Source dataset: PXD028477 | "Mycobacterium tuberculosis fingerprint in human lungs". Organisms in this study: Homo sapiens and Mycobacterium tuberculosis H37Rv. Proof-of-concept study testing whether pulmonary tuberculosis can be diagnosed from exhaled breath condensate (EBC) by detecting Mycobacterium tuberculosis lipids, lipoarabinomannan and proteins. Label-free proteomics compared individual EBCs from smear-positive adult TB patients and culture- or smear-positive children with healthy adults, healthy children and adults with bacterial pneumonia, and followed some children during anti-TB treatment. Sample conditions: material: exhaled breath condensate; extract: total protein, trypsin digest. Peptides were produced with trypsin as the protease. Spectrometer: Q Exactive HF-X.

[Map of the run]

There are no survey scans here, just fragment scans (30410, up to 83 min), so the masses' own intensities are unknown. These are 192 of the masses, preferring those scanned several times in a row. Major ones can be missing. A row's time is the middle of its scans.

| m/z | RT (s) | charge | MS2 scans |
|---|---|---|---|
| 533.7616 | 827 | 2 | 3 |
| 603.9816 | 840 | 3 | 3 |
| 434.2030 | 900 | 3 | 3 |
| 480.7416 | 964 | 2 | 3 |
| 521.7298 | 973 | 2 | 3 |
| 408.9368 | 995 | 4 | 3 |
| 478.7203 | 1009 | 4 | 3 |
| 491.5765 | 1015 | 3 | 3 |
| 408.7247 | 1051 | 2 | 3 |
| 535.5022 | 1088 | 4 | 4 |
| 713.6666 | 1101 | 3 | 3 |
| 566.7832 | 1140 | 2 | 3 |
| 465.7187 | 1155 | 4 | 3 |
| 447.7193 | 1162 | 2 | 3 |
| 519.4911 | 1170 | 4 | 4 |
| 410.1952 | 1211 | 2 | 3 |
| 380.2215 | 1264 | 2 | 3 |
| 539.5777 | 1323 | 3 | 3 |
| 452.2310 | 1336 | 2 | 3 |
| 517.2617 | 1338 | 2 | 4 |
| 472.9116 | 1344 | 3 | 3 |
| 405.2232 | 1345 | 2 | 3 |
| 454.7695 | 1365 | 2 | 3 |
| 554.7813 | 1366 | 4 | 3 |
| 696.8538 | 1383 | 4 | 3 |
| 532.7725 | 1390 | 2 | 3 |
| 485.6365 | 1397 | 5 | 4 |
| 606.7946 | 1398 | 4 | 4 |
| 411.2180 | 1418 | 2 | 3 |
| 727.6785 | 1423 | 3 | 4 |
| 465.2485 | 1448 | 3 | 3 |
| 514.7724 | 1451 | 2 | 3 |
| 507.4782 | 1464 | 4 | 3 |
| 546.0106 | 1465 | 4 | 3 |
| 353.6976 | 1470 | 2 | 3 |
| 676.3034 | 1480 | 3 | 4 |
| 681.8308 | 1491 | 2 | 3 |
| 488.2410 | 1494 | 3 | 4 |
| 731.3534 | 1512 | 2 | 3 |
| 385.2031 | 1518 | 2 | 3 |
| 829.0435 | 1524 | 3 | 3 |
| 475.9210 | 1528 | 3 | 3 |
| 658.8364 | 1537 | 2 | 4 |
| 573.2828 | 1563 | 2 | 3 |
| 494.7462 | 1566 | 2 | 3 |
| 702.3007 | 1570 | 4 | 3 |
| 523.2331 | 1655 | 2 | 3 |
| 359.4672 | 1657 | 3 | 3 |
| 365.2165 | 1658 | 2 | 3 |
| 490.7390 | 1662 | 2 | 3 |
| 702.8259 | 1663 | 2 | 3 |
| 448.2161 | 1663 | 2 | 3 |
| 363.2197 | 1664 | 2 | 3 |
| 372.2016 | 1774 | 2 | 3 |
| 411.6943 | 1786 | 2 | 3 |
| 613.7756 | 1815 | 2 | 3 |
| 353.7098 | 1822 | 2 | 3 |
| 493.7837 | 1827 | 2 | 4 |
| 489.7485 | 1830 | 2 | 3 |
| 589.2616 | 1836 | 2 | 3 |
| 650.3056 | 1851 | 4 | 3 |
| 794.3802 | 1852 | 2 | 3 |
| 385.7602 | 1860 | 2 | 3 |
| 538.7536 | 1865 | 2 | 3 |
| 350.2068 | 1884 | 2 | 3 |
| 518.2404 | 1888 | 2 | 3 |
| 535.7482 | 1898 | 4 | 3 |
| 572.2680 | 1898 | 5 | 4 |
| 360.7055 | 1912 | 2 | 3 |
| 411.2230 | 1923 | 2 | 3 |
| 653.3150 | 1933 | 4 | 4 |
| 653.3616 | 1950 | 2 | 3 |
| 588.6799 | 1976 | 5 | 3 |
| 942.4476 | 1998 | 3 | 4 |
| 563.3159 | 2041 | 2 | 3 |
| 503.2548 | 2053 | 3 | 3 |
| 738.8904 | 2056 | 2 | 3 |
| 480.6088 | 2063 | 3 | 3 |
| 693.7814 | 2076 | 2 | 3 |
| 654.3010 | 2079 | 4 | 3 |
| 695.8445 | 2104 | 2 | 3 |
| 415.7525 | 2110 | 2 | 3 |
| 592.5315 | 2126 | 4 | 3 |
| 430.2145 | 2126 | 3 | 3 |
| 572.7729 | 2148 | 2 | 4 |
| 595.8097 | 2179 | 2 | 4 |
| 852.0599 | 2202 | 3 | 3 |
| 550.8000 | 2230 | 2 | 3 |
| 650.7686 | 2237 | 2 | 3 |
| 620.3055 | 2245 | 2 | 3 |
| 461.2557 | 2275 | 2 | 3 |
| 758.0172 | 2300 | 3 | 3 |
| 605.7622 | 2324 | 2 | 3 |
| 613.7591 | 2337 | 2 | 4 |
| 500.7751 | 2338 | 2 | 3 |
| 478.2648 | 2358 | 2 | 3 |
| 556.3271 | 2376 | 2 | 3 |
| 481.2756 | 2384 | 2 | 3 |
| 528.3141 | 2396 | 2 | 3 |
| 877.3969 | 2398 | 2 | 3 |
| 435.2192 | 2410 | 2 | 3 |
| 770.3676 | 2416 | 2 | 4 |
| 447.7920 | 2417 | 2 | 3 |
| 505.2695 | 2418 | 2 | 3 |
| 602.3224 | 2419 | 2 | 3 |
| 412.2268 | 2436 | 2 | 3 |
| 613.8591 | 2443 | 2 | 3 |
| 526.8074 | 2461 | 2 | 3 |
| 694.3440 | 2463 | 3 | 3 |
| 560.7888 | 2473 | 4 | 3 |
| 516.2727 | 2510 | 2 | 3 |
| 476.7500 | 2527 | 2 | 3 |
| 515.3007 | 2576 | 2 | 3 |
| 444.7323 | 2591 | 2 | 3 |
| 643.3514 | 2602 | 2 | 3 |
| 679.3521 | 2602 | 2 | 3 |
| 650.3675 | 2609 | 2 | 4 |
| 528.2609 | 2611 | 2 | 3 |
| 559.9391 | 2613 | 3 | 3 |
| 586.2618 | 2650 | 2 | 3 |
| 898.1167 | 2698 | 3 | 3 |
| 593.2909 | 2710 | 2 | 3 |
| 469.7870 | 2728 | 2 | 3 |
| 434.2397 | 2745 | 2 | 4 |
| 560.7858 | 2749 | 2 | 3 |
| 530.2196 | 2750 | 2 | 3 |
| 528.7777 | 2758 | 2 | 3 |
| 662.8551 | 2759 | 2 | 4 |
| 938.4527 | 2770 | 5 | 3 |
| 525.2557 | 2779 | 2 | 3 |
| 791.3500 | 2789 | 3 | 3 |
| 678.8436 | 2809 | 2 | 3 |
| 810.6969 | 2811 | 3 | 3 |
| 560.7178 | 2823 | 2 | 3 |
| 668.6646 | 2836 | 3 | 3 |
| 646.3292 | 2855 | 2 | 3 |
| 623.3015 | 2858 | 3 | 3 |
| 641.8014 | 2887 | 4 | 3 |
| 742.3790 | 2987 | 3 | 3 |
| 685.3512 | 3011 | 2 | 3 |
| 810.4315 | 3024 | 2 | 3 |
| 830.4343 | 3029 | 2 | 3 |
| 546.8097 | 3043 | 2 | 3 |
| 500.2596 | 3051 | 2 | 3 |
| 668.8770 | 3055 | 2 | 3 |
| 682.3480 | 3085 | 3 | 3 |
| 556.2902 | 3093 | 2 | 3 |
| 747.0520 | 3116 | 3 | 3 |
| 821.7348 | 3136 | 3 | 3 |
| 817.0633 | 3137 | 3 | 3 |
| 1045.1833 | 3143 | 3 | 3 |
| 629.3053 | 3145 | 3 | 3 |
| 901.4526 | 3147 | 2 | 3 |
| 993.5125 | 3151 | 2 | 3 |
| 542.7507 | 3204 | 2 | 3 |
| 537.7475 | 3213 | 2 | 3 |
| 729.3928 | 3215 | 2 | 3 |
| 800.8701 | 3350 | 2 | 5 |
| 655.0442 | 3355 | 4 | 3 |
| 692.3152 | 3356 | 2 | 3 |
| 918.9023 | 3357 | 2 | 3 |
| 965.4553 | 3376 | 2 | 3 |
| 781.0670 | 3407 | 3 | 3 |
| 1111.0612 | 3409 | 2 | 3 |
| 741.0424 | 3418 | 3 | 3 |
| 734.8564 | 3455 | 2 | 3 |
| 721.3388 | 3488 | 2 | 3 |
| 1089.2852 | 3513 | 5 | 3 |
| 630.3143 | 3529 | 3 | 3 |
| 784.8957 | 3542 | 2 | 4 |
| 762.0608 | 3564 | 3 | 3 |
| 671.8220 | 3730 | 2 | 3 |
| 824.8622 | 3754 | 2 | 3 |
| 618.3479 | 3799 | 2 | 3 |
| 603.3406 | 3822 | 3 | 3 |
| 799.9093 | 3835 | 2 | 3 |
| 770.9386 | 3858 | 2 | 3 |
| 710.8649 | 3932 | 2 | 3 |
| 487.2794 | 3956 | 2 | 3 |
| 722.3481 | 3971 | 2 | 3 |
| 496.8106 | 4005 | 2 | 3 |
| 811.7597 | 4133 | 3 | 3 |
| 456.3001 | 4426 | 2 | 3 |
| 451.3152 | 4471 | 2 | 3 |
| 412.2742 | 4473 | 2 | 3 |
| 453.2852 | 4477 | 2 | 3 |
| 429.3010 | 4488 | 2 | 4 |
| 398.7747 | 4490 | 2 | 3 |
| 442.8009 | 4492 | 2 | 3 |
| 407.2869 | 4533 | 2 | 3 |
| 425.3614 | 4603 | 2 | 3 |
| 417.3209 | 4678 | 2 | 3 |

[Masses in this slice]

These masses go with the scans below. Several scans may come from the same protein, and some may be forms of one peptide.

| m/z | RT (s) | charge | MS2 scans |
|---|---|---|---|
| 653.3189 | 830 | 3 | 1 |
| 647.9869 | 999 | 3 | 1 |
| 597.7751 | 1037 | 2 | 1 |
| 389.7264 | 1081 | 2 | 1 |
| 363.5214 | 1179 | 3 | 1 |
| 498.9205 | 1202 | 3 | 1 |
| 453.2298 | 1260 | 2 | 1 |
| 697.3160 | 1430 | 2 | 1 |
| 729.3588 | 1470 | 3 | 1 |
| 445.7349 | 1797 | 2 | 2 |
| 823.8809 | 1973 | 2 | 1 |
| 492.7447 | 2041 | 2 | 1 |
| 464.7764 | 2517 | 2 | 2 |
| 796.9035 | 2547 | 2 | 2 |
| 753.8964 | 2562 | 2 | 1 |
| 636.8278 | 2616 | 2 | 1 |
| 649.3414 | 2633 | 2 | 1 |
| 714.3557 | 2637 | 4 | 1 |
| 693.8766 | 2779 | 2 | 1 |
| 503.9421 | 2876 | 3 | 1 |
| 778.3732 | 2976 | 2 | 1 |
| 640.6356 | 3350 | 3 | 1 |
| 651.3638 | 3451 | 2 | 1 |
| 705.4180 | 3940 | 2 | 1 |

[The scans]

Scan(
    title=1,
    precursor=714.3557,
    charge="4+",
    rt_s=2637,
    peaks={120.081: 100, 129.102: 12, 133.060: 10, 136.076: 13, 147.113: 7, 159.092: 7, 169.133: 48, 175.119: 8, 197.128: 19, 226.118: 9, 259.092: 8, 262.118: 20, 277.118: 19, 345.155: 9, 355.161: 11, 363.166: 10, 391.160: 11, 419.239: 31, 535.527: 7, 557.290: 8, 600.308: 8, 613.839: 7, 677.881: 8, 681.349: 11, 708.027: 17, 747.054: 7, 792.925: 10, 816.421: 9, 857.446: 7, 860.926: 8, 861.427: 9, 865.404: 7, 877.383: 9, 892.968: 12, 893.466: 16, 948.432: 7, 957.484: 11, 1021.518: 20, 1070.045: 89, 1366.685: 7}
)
Annotation: y(1) +R 175.12 | y(3) +FP 419.24 | y(9)++ 557.29 | y(10)++ +L 613.84 | y(11)++ +K 677.88 | y(13)++ +TE 792.93 | y(14)++ +E 857.45 | y(15)++ +A 892.97 | y(16)++ +E 957.48 | y(18)++ +GA 1021.52 | y(18)+++ 681.35 | y(19)++ +P 1070.05 | b(3) +GGF 262.12 | b(4) +E 391.16 | a(4) 363.17 | internal-PV-CO 169.13 | internal-PV 197.13 | internal-PGA 226.12 | internal-EE 259.09 | internal-FE 277.12 | internal-PGAE 355.16 | Imm-F 120.08 | y(15)++ isotope 893.47
Top candidate: GGFEEPVPGAEAETEKLPTQRPDFPR, 99%
Protein: Probable conserved membrane protein (Rv0227c, P96409)

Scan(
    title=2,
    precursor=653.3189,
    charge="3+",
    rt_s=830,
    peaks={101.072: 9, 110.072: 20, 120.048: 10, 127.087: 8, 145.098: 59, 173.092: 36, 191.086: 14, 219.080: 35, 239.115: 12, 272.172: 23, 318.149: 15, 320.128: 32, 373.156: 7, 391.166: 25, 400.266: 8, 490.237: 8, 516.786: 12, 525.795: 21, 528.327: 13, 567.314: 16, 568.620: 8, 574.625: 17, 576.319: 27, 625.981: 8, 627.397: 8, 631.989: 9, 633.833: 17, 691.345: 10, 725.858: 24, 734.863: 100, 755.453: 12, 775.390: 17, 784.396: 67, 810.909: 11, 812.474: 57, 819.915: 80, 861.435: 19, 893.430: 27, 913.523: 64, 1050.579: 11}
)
Annotation: y(2) +PR 272.17 | y(3) +K 400.27 | y(4) +Q 528.33 | y(5) +V 627.40 | y(7) +GA 755.45 | y(8) +G 812.47 | y(9) +T 913.52 | y(10) +H 1050.58 | y(10)++ 525.80 | y(11)++ +T 576.32 | y(12)++ +D 633.83 | y(13)++ +D 691.35 | y(14)++ +S 734.86 | y(15)++ +V 784.40 | y(16)++ +A 819.92 | y(17)++ +M[Oxidation] 893.43 | b(2) +TA 173.09 | b(3) +M[Oxidation] 320.13 | b(4) +A 391.17 | b(5) +V 490.24 | y(10)-H2O++ 516.79 | y(11)-H2O++ 567.31 | y(14)-H2O++ 725.86 | y(15)-H2O++ 775.39 | y(16)-H2O++ 810.91 | y(17)-CH4SO++ 861.44 | b(4)-H2O 373.16 | a(2) 145.10 | precursor-CH4SO+++ 631.99 | internal-AM[Oxidation]-CO 191.09 | internal-AM[Oxidation] 219.08 | internal-TH 239.12 | internal-M[Oxidation]AV 318.15 | Imm-Q 101.07 | Imm-H 110.07
Top candidate: TAM[Oxidation]AVSDDTHTGGAVQKPR, 99%
Protein: Probable conserved membrane protein (Rv0227c, P96409)

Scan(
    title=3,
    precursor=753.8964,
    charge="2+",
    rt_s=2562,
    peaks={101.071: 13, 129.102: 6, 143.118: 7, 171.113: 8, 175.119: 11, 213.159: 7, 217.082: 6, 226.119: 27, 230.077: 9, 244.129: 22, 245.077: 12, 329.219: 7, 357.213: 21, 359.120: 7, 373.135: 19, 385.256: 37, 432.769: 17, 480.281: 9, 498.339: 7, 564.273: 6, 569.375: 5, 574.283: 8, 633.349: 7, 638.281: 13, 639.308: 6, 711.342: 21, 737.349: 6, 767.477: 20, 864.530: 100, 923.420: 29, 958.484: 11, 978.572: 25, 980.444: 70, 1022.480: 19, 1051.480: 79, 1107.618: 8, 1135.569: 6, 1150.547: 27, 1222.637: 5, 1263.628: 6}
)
Annotation: y(1) +R 175.12 | y(3) +PL 385.26 | y(4) +I 498.34 | y(5) +A 569.38 | y(7) +PT 767.48 | y(8) +P 864.53 | y(8)++ 432.77 | y(9) +N 978.57 | y(10) +E 1107.62 | y(11) +D 1222.64 | b(2) +GL 171.11 | a(2) 143.12 | internal-NDE 359.12 | internal-PPTAI 480.28
Top candidate: GLNDENPPTAIPLR, 99%
Protein: Probable conserved membrane protein (Rv0227c, P96409)
Likely interfering peptide: GSVLVAGPDFGTGSSR, 2+, precursor 753.88. Ions: b(3) 244.13 | b(4) 357.21 | y(6) 564.27 | y(7) 711.34 | y(9) 923.42 | y(10) 980.44 | y(11) 1051.48 | y(12) 1150.55 | y(13) 1263.63

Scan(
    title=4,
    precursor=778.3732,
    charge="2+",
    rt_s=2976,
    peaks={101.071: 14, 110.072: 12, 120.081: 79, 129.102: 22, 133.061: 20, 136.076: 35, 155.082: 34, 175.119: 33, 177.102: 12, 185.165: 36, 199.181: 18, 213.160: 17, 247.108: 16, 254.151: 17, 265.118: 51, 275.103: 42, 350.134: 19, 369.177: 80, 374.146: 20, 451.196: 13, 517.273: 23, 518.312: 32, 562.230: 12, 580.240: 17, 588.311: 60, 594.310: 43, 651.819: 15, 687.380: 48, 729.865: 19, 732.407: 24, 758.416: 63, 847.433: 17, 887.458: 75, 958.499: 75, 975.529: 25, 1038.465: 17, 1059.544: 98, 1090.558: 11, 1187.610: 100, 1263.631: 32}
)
Annotation: y(1) +R 175.12 | y(5) 517.27 | y(6) +A 588.31 | y(7) +V 687.38 | y(8) +A 758.42 | y(9) +E 887.46 | y(10) +A 958.50 | y(11) +T 1059.54 | y(13) +GF 1263.63 | b(3) +EYG 350.13 | b(2)-H2O 275.10 | b(5)-H2O 580.24 | a(2) 265.12 | Imm-F 120.08 | Imm-Y 136.08
Top candidate: EYGFTAEAVAAAAER, 99%
Protein: Transketolase (tkt, P9WG25)

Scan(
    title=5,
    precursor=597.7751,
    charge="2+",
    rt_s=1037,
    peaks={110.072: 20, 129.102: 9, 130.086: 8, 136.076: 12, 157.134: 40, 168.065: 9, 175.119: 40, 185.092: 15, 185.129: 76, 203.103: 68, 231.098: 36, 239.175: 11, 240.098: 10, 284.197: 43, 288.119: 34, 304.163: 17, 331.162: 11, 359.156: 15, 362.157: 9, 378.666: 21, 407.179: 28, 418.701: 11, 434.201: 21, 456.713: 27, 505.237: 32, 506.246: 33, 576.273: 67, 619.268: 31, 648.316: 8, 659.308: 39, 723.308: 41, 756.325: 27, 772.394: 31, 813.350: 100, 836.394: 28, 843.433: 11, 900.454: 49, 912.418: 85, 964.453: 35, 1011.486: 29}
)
Annotation: y(1) +R 175.12 | y(4) +SGD 434.20 | y(5) +A 505.24 | y(6) +A 576.27 | y(7) +M[Oxidation] 723.31 | y(7)++ 362.16 | y(8) +L 836.39 | y(8)++ 418.70 | y(10) +GA 964.45 | b(2) +TE 231.10 | b(3) +G 288.12 | b(4) +A 359.16 | y(7)-CH4SO 659.31 | y(8)-CH4SO 772.39 | y(9)-CH4SO 843.43 | y(10)-CH4SO 900.45 | a(2) 203.10 | a(4) 331.16
Top candidate: TEGALM[Oxidation]AASGDR, 99%
Protein: Probable conserved membrane protein (Rv0227c, P96409)
Likely interfering peptide: ALVVGHADEER, 2+, precursor 598.31. Ions: b(2) 185.13 | b(3) 284.20 | y(2) 304.16 | y(5) 619.27 | y(6) 756.33 | y(7) 813.35 | y(8) 912.42 | y(9) 1011.49

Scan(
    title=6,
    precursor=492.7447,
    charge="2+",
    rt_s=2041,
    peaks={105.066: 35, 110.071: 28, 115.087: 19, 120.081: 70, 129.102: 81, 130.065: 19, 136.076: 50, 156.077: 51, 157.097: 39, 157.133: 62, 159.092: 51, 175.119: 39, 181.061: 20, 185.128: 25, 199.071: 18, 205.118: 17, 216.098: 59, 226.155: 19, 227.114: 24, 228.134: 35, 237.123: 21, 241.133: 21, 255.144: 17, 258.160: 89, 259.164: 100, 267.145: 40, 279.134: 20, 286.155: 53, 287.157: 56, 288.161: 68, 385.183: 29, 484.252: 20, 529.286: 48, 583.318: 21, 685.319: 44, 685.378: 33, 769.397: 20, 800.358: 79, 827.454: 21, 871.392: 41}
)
Annotation: y(1) +R 175.12 | y(5) 685.32 | y(6) +D 800.36 | y(7) +A 871.39 | b(2) +LA 185.13 | y(2)-H2O 286.16 | a(2) 157.13 | Imm-F 120.08 | Imm-Y 136.08
Top candidate: LADYFAER, 98%
Protein: Probable NADPH dependent 2,4-dienoyl-CoA reductase FadH (2,4-dienoyl coenzyme A reductase) (4-enoyl-CoA reductase) (fadH, O50431)

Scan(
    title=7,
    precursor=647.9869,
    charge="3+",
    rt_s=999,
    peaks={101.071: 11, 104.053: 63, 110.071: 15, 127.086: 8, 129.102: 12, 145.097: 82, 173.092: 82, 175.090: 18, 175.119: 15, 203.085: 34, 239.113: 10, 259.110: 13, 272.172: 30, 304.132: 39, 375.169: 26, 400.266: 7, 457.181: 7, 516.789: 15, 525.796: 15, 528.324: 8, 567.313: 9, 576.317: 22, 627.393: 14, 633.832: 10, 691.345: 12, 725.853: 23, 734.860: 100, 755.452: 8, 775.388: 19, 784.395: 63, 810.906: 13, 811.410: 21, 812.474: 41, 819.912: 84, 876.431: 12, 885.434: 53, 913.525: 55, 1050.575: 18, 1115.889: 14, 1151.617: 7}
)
Relative to scan 2, this peptide measures about 16.00 Da lighter. The peaks in common include that scan's y(10), y(10)++, y(11)++, y(12)++, y(13)++, y(14)++, y(15)++ and y(16)++. Moved by the same mass, divided by the ion's charge: scan 2's b(3) to 304.13, b(4) to 375.17, y(17)++ to 885.43.
Annotation: y(1) +R 175.12 | y(2) +P 272.17 | y(3) +K 400.27 | y(4) +Q 528.32 | y(5) +V 627.39 | y(7) +GA 755.45 | y(8) +G 812.47 | y(9) +T 913.53 | y(10) +H 1050.58 | y(10)++ 525.80 | y(11) +T 1151.62 | y(11)++ 576.32 | y(12)++ +D 633.83 | y(13)++ +D 691.35 | y(14)++ +S 734.86 | y(15)++ +V 784.40 | y(16)++ +A 819.91 | y(17)++ +M 885.43 | b(2) +TA 173.09 | b(3) +M 304.13 | b(4) +A 375.17 | y(10)-H2O++ 516.79 | y(11)-H2O++ 567.31 | y(14)-H2O++ 725.85 | y(15)-H2O++ 775.39 | y(16)-H2O++ 810.91 | y(17)-H2O++ 876.43 | a(2) 145.10 | internal-AM-CO 175.09 | internal-AM 203.09 | internal-TH 239.11 | Imm-Q 101.07 | Imm-M 104.05 | Imm-H 110.07 | y(16)-H2O++ isotope 811.41
Top candidate: TAMAVSDDTHTGGAVQKPR, 99%
Protein: Probable conserved membrane protein (Rv0227c, P96409)

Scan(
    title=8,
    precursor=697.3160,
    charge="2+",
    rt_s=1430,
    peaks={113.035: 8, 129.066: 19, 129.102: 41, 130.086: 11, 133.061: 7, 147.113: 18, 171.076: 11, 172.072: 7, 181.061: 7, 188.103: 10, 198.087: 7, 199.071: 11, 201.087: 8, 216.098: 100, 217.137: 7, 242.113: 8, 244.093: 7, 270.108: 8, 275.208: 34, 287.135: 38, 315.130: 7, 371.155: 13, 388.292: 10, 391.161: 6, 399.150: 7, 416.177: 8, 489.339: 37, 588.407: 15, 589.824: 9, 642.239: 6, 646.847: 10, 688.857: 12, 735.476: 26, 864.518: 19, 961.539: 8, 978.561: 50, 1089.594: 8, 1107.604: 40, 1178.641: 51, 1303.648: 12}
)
Annotation: -
Top candidate: unknown
A peptide near this m/z would explain some peaks: TNAENEFVTIKK, 2+, precursor 697.37. Ions: y(1) 147.11 | b(2) 216.10 | y(2) 275.21 | b(3) 287.14 | y(3) 388.29 | b(4) 416.18 | y(4) 489.34 | y(5) 588.41 | y(6) 735.48 | y(7) 864.52 | y(8) 978.56 | y(9) 1107.60 | y(10) 1178.64

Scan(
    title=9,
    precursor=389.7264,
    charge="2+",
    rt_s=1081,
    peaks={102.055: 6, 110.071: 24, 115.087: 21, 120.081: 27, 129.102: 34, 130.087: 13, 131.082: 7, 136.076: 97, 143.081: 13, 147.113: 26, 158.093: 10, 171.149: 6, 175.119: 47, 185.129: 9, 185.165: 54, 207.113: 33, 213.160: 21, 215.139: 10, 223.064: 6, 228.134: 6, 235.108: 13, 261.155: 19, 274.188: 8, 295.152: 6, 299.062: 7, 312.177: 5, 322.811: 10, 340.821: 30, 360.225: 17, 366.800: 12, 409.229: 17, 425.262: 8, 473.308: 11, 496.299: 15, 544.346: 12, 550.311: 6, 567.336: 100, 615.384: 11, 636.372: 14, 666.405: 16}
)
Annotation: y(1) +K 147.11 | y(2) +N 261.16 | y(3) +V 360.23 | y(4) +I 473.31 | y(5) +A 544.35 | y(6) +A 615.38 | b(2) +YA 235.11 | y(1)-H2O 129.10 | y(1)-NH3 130.09 | a(2) 207.11 | Imm-Y 136.08
Top candidate: YAAIVNK, 99%
Protein: CRISPR system single-strand-specific deoxyribonuclease Cas10/Csm1 (subtype III-A) (cas10, P71629)

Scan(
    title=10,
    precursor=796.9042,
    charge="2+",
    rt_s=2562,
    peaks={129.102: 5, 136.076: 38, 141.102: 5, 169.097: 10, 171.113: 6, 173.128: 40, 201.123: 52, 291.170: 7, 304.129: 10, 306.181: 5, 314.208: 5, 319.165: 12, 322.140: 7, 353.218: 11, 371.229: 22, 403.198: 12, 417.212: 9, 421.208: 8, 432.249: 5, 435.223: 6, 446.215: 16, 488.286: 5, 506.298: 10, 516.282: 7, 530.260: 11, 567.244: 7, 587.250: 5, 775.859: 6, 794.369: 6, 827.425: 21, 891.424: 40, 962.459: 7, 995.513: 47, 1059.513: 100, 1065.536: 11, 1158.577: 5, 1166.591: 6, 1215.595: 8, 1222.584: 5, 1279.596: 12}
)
Annotation: y(5) 567.24 | y(7) +NL 794.37 | y(8) +P 891.42 | y(8)++ 446.22 | y(9) +A 962.46 | y(10) +P 1059.51 | y(10)++ 530.26 | y(11) +Y 1222.58 | y(12) +G 1279.60 | b(2) +TV 201.12 | b(3) +I 314.21 | b(4) +G 371.23 | y(1)-H2O 129.10 | y(8)-CH4SO 827.43 | y(10)-CH4SO 995.51 | y(11)-CH4SO 1158.58 | y(12)-CH4SO 1215.60 | b(4)-H2O 353.22 | b(5)-H2O 516.28 | a(2) 173.13 | internal-PA-CO 141.10 | internal-PA 169.10 | internal-IG 171.11 | internal-PNLM[Oxidation]D 587.25 | Imm-Y 136.08
Top candidate: TVIGYPAPNLM[Oxidation]DTGK, 99%
Protein: Transketolase (tkt, P9WG25)

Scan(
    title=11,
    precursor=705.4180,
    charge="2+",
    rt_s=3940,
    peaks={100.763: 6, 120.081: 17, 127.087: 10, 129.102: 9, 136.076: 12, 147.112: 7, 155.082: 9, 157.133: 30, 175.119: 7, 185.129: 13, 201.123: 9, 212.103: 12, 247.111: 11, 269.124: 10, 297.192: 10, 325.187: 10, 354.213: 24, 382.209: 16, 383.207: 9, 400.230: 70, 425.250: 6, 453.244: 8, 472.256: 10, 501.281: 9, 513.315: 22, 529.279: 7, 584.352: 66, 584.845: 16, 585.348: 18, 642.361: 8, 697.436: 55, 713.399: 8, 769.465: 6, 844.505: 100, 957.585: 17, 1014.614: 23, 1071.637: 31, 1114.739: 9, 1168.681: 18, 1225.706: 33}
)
Annotation: y(1) +R 175.12 | y(4) +PGA 400.23 | y(5) +L 513.32 | y(6) +A 584.35 | y(7) +L 697.44 | y(8) +F 844.51 | y(9) +L 957.59 | y(10) +G 1014.61 | y(11) +G 1071.64 | y(12) +P 1168.68 | y(12)++ 584.85 | y(13) +G 1225.71 | b(2) +AI 185.13 | b(6) 453.24 | b(8) +LF 713.40 | y(4)-NH3 383.21 | a(2) 157.13 | a(6) 425.25 | internal-GP-CO 127.09 | internal-GP 155.08 | internal-GPG 212.10 | internal-GPGG 269.12 | internal-IGPG 325.19 | internal-PGGLF 472.26 | Imm-F 120.08 | y(12)++ isotope 585.35
Top candidate: AIGPGGLFLALPGAR, 99%
Protein: UDP-N-acetylmuramoyl-tripeptide--D-alanyl-D-alanine ligase (murF, P9WJL1)

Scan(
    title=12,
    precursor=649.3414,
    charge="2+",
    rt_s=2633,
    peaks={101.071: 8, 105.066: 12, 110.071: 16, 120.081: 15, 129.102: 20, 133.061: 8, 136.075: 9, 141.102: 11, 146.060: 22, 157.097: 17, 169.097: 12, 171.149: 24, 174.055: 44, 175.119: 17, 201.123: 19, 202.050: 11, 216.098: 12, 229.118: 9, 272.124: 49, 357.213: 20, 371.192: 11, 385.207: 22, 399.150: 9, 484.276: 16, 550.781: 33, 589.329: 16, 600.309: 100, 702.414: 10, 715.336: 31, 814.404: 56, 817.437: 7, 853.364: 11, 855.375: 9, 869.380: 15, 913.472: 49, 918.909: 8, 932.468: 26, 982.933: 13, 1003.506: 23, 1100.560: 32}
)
Annotation: y(1) +R 175.12 | y(6) 600.31 | y(7) +D 715.34 | y(8) +V 814.40 | y(9) +V 913.47 | b(2) +GV 157.10 | b(3) +D 272.12 | b(4) +I 385.21 | b(5) +V 484.28 | a(2) 129.10 | a(4) 357.21 | internal-DI-CO 201.12 | internal-DI 229.12
Top candidate: GVDIVVDPVGGDR, 99%
Protein: Probable NADPH quinone oxidoreductase FadB4 (NADPH:quinone reductase) (Zeta-crystallin) (fadB4, P95185)
Likely interfering peptide: VVPADDLLTEAR, 2+, precursor 649.85. Ions: y(5) 589.33 | y(6) 702.41 | y(7) 817.44 | y(8) 932.47 | y(9) 1003.51 | y(10) 1100.56

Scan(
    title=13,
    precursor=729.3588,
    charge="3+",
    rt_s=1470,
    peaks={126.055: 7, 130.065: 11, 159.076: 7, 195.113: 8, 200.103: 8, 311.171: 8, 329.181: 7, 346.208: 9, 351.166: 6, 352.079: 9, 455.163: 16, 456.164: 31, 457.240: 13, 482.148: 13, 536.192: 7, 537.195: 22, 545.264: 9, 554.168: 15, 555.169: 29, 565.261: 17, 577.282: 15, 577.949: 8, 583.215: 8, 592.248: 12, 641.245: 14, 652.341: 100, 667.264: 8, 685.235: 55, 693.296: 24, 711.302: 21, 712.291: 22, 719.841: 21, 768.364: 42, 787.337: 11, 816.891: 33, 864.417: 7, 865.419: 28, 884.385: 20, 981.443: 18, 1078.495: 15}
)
Annotation: y(6) 652.34 | y(8) +PD 864.42 | y(14)++ 719.84 | y(15)++ +P 768.36 | y(16)++ +P 816.89 | y(17)++ +P 865.42 | b(4) 329.18 | b(5) +Q 457.24 | b(4)-H2O 311.17
Top candidate: LGSAQPPPPPDAGHPDPGPPER, 90%
Protein: Probable conserved membrane protein (Rv0227c, P96409)

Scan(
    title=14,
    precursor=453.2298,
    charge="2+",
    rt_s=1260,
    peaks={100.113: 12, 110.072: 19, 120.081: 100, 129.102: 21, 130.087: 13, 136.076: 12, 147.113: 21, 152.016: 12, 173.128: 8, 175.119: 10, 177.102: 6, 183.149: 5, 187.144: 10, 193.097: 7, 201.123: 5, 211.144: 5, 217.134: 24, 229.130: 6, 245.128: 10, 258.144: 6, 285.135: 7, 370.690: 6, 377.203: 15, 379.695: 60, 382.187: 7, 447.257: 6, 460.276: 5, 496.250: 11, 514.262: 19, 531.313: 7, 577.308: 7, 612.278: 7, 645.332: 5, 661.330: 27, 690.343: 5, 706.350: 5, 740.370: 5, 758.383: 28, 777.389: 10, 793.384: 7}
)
Annotation: y(1) +K 147.11 | y(3) +TE 377.20 | y(4) +H 514.26 | y(5) +F 661.33 | y(6) +P 758.38 | y(6)++ 379.70 | b(2) +FP 245.13 | y(1)-H2O 129.10 | y(1)-NH3 130.09 | y(2)-H2O 258.14 | y(4)-H2O 496.25 | y(6)-H2O 740.37 | y(6)-H2O++ 370.69 | a(2) 217.13 | internal-FH 285.14 | internal-PFH 382.19 | internal-PFHTE 612.28 | Imm-H 110.07 | Imm-F 120.08
Top candidate: FPFHTEK, 99%
Protein: Probable conserved membrane protein (Rv0227c, P96409)

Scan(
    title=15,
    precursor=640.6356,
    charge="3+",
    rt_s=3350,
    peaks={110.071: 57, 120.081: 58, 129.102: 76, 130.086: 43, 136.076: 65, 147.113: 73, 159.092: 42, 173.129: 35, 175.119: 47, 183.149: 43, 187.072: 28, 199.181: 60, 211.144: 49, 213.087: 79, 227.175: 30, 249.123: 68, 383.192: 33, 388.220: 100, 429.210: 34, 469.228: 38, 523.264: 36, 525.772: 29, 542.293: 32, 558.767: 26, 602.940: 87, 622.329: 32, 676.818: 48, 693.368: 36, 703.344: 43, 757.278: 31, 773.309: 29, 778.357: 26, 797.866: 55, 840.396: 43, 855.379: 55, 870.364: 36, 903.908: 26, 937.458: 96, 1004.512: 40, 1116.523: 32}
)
Annotation: y(1) +K 147.11 | y(4) +PGS 388.22 | y(6) +WE 703.34 | y(7) +H 840.40 | y(8) +P 937.46 | y(8)++ 469.23 | y(9)++ +L 525.77 | y(14)++ 797.87 | y(15)++ +D 855.38 | y(16)++ +P 903.91 | y(16)+++ 602.94 | b(2) +LP 211.14 | b(4) +DG 383.19 | b(8) 870.36 | y(1)-H2O 129.10 | y(1)-NH3 130.09 | a(2) 183.15 | internal-DA 187.07 | internal-PD 213.09 | Imm-H 110.07 | Imm-W 159.09
Top candidate: LPDGWDADLPHWEPGSK, 99%
Protein: Transketolase (tkt, P9WG25)

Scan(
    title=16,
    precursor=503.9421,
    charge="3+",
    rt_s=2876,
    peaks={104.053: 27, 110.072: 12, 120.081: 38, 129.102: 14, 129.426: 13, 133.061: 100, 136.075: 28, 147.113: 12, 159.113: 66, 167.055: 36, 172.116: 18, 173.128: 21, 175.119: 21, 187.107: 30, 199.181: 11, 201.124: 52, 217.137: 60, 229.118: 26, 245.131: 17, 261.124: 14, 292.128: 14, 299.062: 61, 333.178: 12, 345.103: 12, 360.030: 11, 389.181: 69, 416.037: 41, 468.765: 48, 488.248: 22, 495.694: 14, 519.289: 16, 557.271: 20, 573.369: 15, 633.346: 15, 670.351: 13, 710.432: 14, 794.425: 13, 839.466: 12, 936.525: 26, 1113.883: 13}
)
Annotation: y(1) +R 175.12 | y(5) 573.37 | y(6) +H 710.43 | y(7) +E 839.47 | y(8) +P 936.53 | y(8)++ 468.77 | y(9)++ +T 519.29 | y(11)++ +LD 633.35 | b(2) +ML 245.13 | a(2) 217.14 | Imm-M 104.05 | Imm-H 110.07
Top candidate: MLLDTPEHLATLR, 99%
Protein: Putative cytochrome P450 140 (cyp140, P9WPL9)

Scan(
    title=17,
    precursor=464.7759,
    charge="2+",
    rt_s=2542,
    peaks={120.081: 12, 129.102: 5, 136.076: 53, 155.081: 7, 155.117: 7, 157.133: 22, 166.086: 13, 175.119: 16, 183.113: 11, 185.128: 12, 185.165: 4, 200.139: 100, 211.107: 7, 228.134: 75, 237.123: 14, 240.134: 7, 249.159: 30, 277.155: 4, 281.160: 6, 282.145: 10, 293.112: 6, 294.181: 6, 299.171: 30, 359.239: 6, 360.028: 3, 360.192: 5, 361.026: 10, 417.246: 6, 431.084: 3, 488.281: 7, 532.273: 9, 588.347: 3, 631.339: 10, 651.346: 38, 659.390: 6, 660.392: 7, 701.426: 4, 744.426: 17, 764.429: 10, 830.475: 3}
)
Annotation: y(1) +R 175.12 | y(3) +LE 417.25 | y(4) +D 532.27 | y(5) +V 631.34 | y(6) +L 744.43 | b(2) +AI 185.13 | a(2) 157.13
Top candidate: AILVDLER, 99%
Protein: CRISPR system single-strand-specific deoxyribonuclease Cas10/Csm1 (subtype III-A) (cas10, P71629)

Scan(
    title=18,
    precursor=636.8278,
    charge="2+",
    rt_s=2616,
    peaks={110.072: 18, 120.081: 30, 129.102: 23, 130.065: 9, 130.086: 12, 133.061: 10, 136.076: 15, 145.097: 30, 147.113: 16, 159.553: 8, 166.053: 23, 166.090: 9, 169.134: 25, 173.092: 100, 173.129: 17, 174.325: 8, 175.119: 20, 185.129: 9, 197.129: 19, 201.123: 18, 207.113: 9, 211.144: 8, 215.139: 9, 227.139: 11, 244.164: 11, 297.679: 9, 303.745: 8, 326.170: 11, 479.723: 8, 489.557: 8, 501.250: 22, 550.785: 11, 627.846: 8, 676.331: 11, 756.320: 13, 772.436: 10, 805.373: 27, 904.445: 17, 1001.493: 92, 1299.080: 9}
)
Annotation: y(1) +K 147.11 | y(5) 676.33 | y(6) +E 805.37 | y(7) +V 904.45 | y(8) +P 1001.49 | y(8)++ 501.25 | y(9)++ +V 550.79 | b(2) +TA 173.09 | y(1)-H2O 129.10 | y(1)-NH3 130.09 | a(2) 145.10 | a(3) 244.16 | internal-VP-CO 169.13 | internal-VP 197.13 | internal-PVE 326.17 | internal-PVEWDE 756.32
Top candidate: TAVPVEWDEVK, 99%
Protein: Mce-family protein Mce4D (mce4D, I6XHD6)

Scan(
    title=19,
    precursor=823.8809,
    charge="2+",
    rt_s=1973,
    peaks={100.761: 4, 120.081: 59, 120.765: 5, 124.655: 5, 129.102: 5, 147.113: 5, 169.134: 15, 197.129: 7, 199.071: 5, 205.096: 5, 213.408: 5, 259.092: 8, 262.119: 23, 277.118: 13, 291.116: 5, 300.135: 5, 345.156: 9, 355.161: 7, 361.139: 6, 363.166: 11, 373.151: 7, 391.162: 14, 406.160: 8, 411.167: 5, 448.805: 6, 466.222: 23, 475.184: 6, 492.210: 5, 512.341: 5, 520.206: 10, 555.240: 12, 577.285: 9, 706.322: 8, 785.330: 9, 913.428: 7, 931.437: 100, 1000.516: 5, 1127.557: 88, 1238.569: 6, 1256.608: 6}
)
Compared with scan 1, the neutral mass is about 1207.65 Da lighter. Shared peaks include that scan's b(3) and b(4). Shifted by that mass, divided by the ion's charge: that scan's y(19)++ to 466.22 (y(9)++ here).
Annotation: y(1) +K 147.11 | y(5) 577.29 | y(6) +E 706.32 | y(9) +PGA 931.44 | y(9)++ 466.22 | y(11) +PV 1127.56 | y(12) +E 1256.61 | b(3) +GGF 262.12 | b(4) +E 391.16 | b(5) +E 520.21 | y(1)-H2O 129.10 | y(9)-H2O 913.43 | b(4)-H2O 373.15 | a(4) 363.17 | a(5) 492.21 | internal-PV-CO 169.13 | internal-PV 197.13 | internal-GF 205.10 | internal-EE 259.09 | internal-FE 277.12 | internal-PGAE 355.16 | internal-FEE 406.16 | internal-PGAEAE 555.24 | Imm-F 120.08
Top candidate: GGFEEPVPGAEAETEK, 90%
Protein: Probable conserved membrane protein (Rv0227c, P96409)

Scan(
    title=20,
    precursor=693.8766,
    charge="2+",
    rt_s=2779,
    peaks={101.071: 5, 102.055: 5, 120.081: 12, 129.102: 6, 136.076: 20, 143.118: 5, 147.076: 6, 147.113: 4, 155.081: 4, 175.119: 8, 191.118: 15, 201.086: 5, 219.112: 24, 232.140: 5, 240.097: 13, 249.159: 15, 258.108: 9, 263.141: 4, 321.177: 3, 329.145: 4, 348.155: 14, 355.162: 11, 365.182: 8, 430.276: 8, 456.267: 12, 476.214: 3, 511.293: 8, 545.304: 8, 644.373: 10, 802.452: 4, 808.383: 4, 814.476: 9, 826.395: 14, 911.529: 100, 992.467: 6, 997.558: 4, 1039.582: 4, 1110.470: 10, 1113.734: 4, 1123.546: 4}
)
Annotation: y(1) +R 175.12 | y(2) +G 232.14 | y(4) +VV 430.28 | y(5) +D 545.30 | y(6) +V 644.37 | y(8) +GI 814.48 | y(9) +P 911.53 | y(9)++ 456.27 | y(10) +Q 1039.58 | b(2) +FA 219.11 | b(3) +E 348.16 | b(4) +Q 476.21 | y(10)-H2O++ 511.29 | a(2) 191.12 | internal-PG 155.08 | internal-AE 201.09 | internal-EQ-H2O 240.10 | internal-EQ 258.11 | internal-AEQ 329.15 | internal-EQP 355.16 | Imm-Q 101.07 | Imm-E 102.06 | Imm-F 120.08
Top candidate: FAEQPGIVDVVGR, 90%
Protein: Putative cytochrome P450 140 (cyp140, P9WPL9)

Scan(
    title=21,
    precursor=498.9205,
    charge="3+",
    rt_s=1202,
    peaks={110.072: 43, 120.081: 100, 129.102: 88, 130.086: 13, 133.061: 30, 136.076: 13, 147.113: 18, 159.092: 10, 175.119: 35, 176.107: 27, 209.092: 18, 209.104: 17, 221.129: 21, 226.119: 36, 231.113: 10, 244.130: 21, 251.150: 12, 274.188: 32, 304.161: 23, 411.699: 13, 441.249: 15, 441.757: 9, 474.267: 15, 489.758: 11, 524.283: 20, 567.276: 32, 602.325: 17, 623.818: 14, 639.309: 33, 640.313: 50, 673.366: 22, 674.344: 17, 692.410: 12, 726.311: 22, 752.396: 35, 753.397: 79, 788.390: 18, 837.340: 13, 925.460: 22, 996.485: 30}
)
Annotation: y(1) +R 175.12 | y(2) +V 274.19 | y(4) +AE 474.27 | y(5) +Q 602.33 | y(6) +A 673.37 | y(7) +D 788.39 | y(9) +AH 996.49 | y(10)++ +H 567.28 | y(11)++ +L 623.82 | y(12)++ +T 674.34 | b(7)++ 411.70 | b(2)-H2O 231.11 | a(2) 221.13 | internal-HA 209.10 | internal-LH 251.15 | Imm-H 110.07 | Imm-F 120.08
Top candidate: FTLHAHDAQAEVR, 99%
Protein: UDP-N-acetylmuramoyl-tripeptide--D-alanyl-D-alanine ligase (murF, P9WJL1)

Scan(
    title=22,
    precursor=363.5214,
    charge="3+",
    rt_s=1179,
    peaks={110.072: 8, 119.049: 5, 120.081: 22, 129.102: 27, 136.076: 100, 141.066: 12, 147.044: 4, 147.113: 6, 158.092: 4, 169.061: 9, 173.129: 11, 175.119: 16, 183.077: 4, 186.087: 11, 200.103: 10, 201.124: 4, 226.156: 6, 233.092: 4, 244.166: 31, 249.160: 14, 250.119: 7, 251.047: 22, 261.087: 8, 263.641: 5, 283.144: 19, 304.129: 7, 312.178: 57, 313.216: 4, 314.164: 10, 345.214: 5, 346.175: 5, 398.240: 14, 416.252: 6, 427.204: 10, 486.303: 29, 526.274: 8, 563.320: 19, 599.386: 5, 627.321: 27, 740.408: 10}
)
Annotation: y(1) +R 175.12 | y(2) +H 312.18 | y(3) +D 427.20 | y(4) +V 526.27 | y(4)++ 263.64 | y(5) +T 627.32 | y(5)++ 314.16 | y(6) +L 740.41 | b(2) +AN 186.09 | b(2)-NH3 169.06 | a(2) 158.09 | internal-TV-CO 173.13 | internal-TV 201.12 | Imm-H 110.07 | Imm-Y 136.08
Top candidate: ANYLTVDHR, 99%
Protein: Putative cytochrome P450 140 (cyp140, P9WPL9)

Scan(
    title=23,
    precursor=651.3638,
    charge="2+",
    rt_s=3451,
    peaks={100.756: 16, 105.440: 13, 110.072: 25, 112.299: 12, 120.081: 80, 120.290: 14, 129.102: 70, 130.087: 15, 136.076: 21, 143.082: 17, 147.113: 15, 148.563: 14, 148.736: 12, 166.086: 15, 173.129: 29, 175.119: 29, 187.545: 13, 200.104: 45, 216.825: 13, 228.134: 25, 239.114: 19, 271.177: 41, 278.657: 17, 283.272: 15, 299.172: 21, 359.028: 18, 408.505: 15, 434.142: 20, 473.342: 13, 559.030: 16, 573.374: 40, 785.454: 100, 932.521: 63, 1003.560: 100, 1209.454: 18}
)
Annotation: y(1) +R 175.12 | y(5) 573.37 | y(7) +PD 785.45 | y(8) +F 932.52 | y(9) +A 1003.56 | b(2) +AA 143.08 | b(3) +G 200.10 | b(4) +V 299.17 | a(4) 271.18 | internal-AGV 228.13 | Imm-F 120.08
Top candidate: AAGVAFPDALLTR, 99%
Protein: Probable NADPH quinone oxidoreductase FadB4 (NADPH:quinone reductase) (Zeta-crystallin) (fadB4, P95185)

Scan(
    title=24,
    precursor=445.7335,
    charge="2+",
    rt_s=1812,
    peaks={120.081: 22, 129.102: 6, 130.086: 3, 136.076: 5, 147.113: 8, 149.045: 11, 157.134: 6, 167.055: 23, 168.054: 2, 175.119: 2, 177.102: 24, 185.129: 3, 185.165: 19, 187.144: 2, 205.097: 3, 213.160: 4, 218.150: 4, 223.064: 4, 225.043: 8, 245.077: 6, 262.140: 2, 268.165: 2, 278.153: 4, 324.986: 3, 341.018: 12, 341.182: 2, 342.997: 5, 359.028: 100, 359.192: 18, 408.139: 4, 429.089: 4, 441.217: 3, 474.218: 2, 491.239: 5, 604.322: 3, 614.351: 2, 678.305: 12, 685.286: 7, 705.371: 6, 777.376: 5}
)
Annotation: y(1) +K 147.11 | y(2) +D 262.14 | y(3) +P 359.19 | y(4) +D 474.22 | y(6) +GF 678.31 | y(7) +V 777.38 | b(2) +IV 213.16 | y(1)-H2O 129.10 | y(1)-NH3 130.09 | y(3)-H2O 341.18 | a(2) 185.17 | Imm-F 120.08
Top candidate: IVGFDPDK, 99%
Protein: Transketolase (tkt, P9WG25)

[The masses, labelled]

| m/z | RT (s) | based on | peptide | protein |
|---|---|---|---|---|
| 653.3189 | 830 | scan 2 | TAM[Oxidation]AVSDDTHTGGAVQKPR | Probable conserved membrane protein (P96409) |
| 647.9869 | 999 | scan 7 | TAMAVSDDTHTGGAVQKPR | Probable conserved membrane protein (P96409) |
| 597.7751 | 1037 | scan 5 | TEGALM[Oxidation]AASGDR | Probable conserved membrane protein (P96409) |
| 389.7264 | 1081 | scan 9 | YAAIVNK | cas10 |
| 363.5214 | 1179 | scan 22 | ANYLTVDHR | cyp140 |
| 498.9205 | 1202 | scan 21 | FTLHAHDAQAEVR | murF |
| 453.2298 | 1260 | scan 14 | FPFHTEK | Probable conserved membrane protein (P96409) |
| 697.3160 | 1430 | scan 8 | unknown | - |
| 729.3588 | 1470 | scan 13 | LGSAQPPPPPDAGHPDPGPPER | Probable conserved membrane protein (P96409) |
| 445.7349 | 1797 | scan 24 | IVGFDPDK | tkt |
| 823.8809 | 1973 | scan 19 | GGFEEPVPGAEAETEK | Probable conserved membrane protein (P96409) |
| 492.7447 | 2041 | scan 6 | LADYFAER | fadH |
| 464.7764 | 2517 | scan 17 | AILVDLER | cas10 |
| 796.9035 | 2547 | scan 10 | TVIGYPAPNLM[Oxidation]DTGK | tkt |
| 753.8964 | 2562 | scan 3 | GLNDENPPTAIPLR | Probable conserved membrane protein (P96409) |
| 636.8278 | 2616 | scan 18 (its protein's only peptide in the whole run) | TAVPVEWDEVK | mce4D (rests on one peptide) |
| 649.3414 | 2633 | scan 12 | GVDIVVDPVGGDR | fadB4 |
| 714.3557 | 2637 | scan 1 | GGFEEPVPGAEAETEKLPTQRPDFPR | Probable conserved membrane protein (P96409) |
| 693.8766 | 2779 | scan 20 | FAEQPGIVDVVGR | cyp140 |
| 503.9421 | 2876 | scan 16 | MLLDTPEHLATLR | cyp140 |
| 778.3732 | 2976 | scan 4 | EYGFTAEAVAAAAER | tkt |
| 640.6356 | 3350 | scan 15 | LPDGWDADLPHWEPGSK | tkt |
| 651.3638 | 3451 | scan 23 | AAGVAFPDALLTR | fadB4 |
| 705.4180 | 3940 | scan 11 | AIGPGGLFLALPGAR | murF |

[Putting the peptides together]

- Scans 1, 2, 3, 5, 7, 13, 14 and 19: 7 peptides of Probable conserved membrane protein (Rv0227c, P96409). These scans cover residues 119-151, 159-165, 345-356, 364-389 and 399-420 of its 421 residues.
- Scans 4, 10, 15 and 24: 4 peptides of Transketolase (tkt, P9WG25). These scans cover residues 267-281, 298-305, 357-373 and 682-696 of its 700 residues.
- Scans 9 and 17: 2 peptides of CRISPR system single-strand-specific deoxyribonuclease Cas10/Csm1 (subtype III-A) (cas10, P71629). These scans cover residues 171-177 and 180-187 of its 809 residues.
- Scans 11 and 21: 2 peptides of UDP-N-acetylmuramoyl-tripeptide--D-alanyl-D-alanine ligase (murF, P9WJL1). These scans cover residues 40-54 and 290-302 of its 510 residues.
- Scans 12 and 23: 2 peptides of Probable NADPH quinone oxidoreductase FadB4 (NADPH:quinone reductase) (Zeta-crystallin) (fadB4, P95185). These scans cover residues 34-46 and 205-217 of its 323 residues.
- Scans 16, 20 and 22: 3 peptides of Putative cytochrome P450 140 (cyp140, P9WPL9). These scans cover residues 59-67, 153-165 and 285-297 of its 438 residues.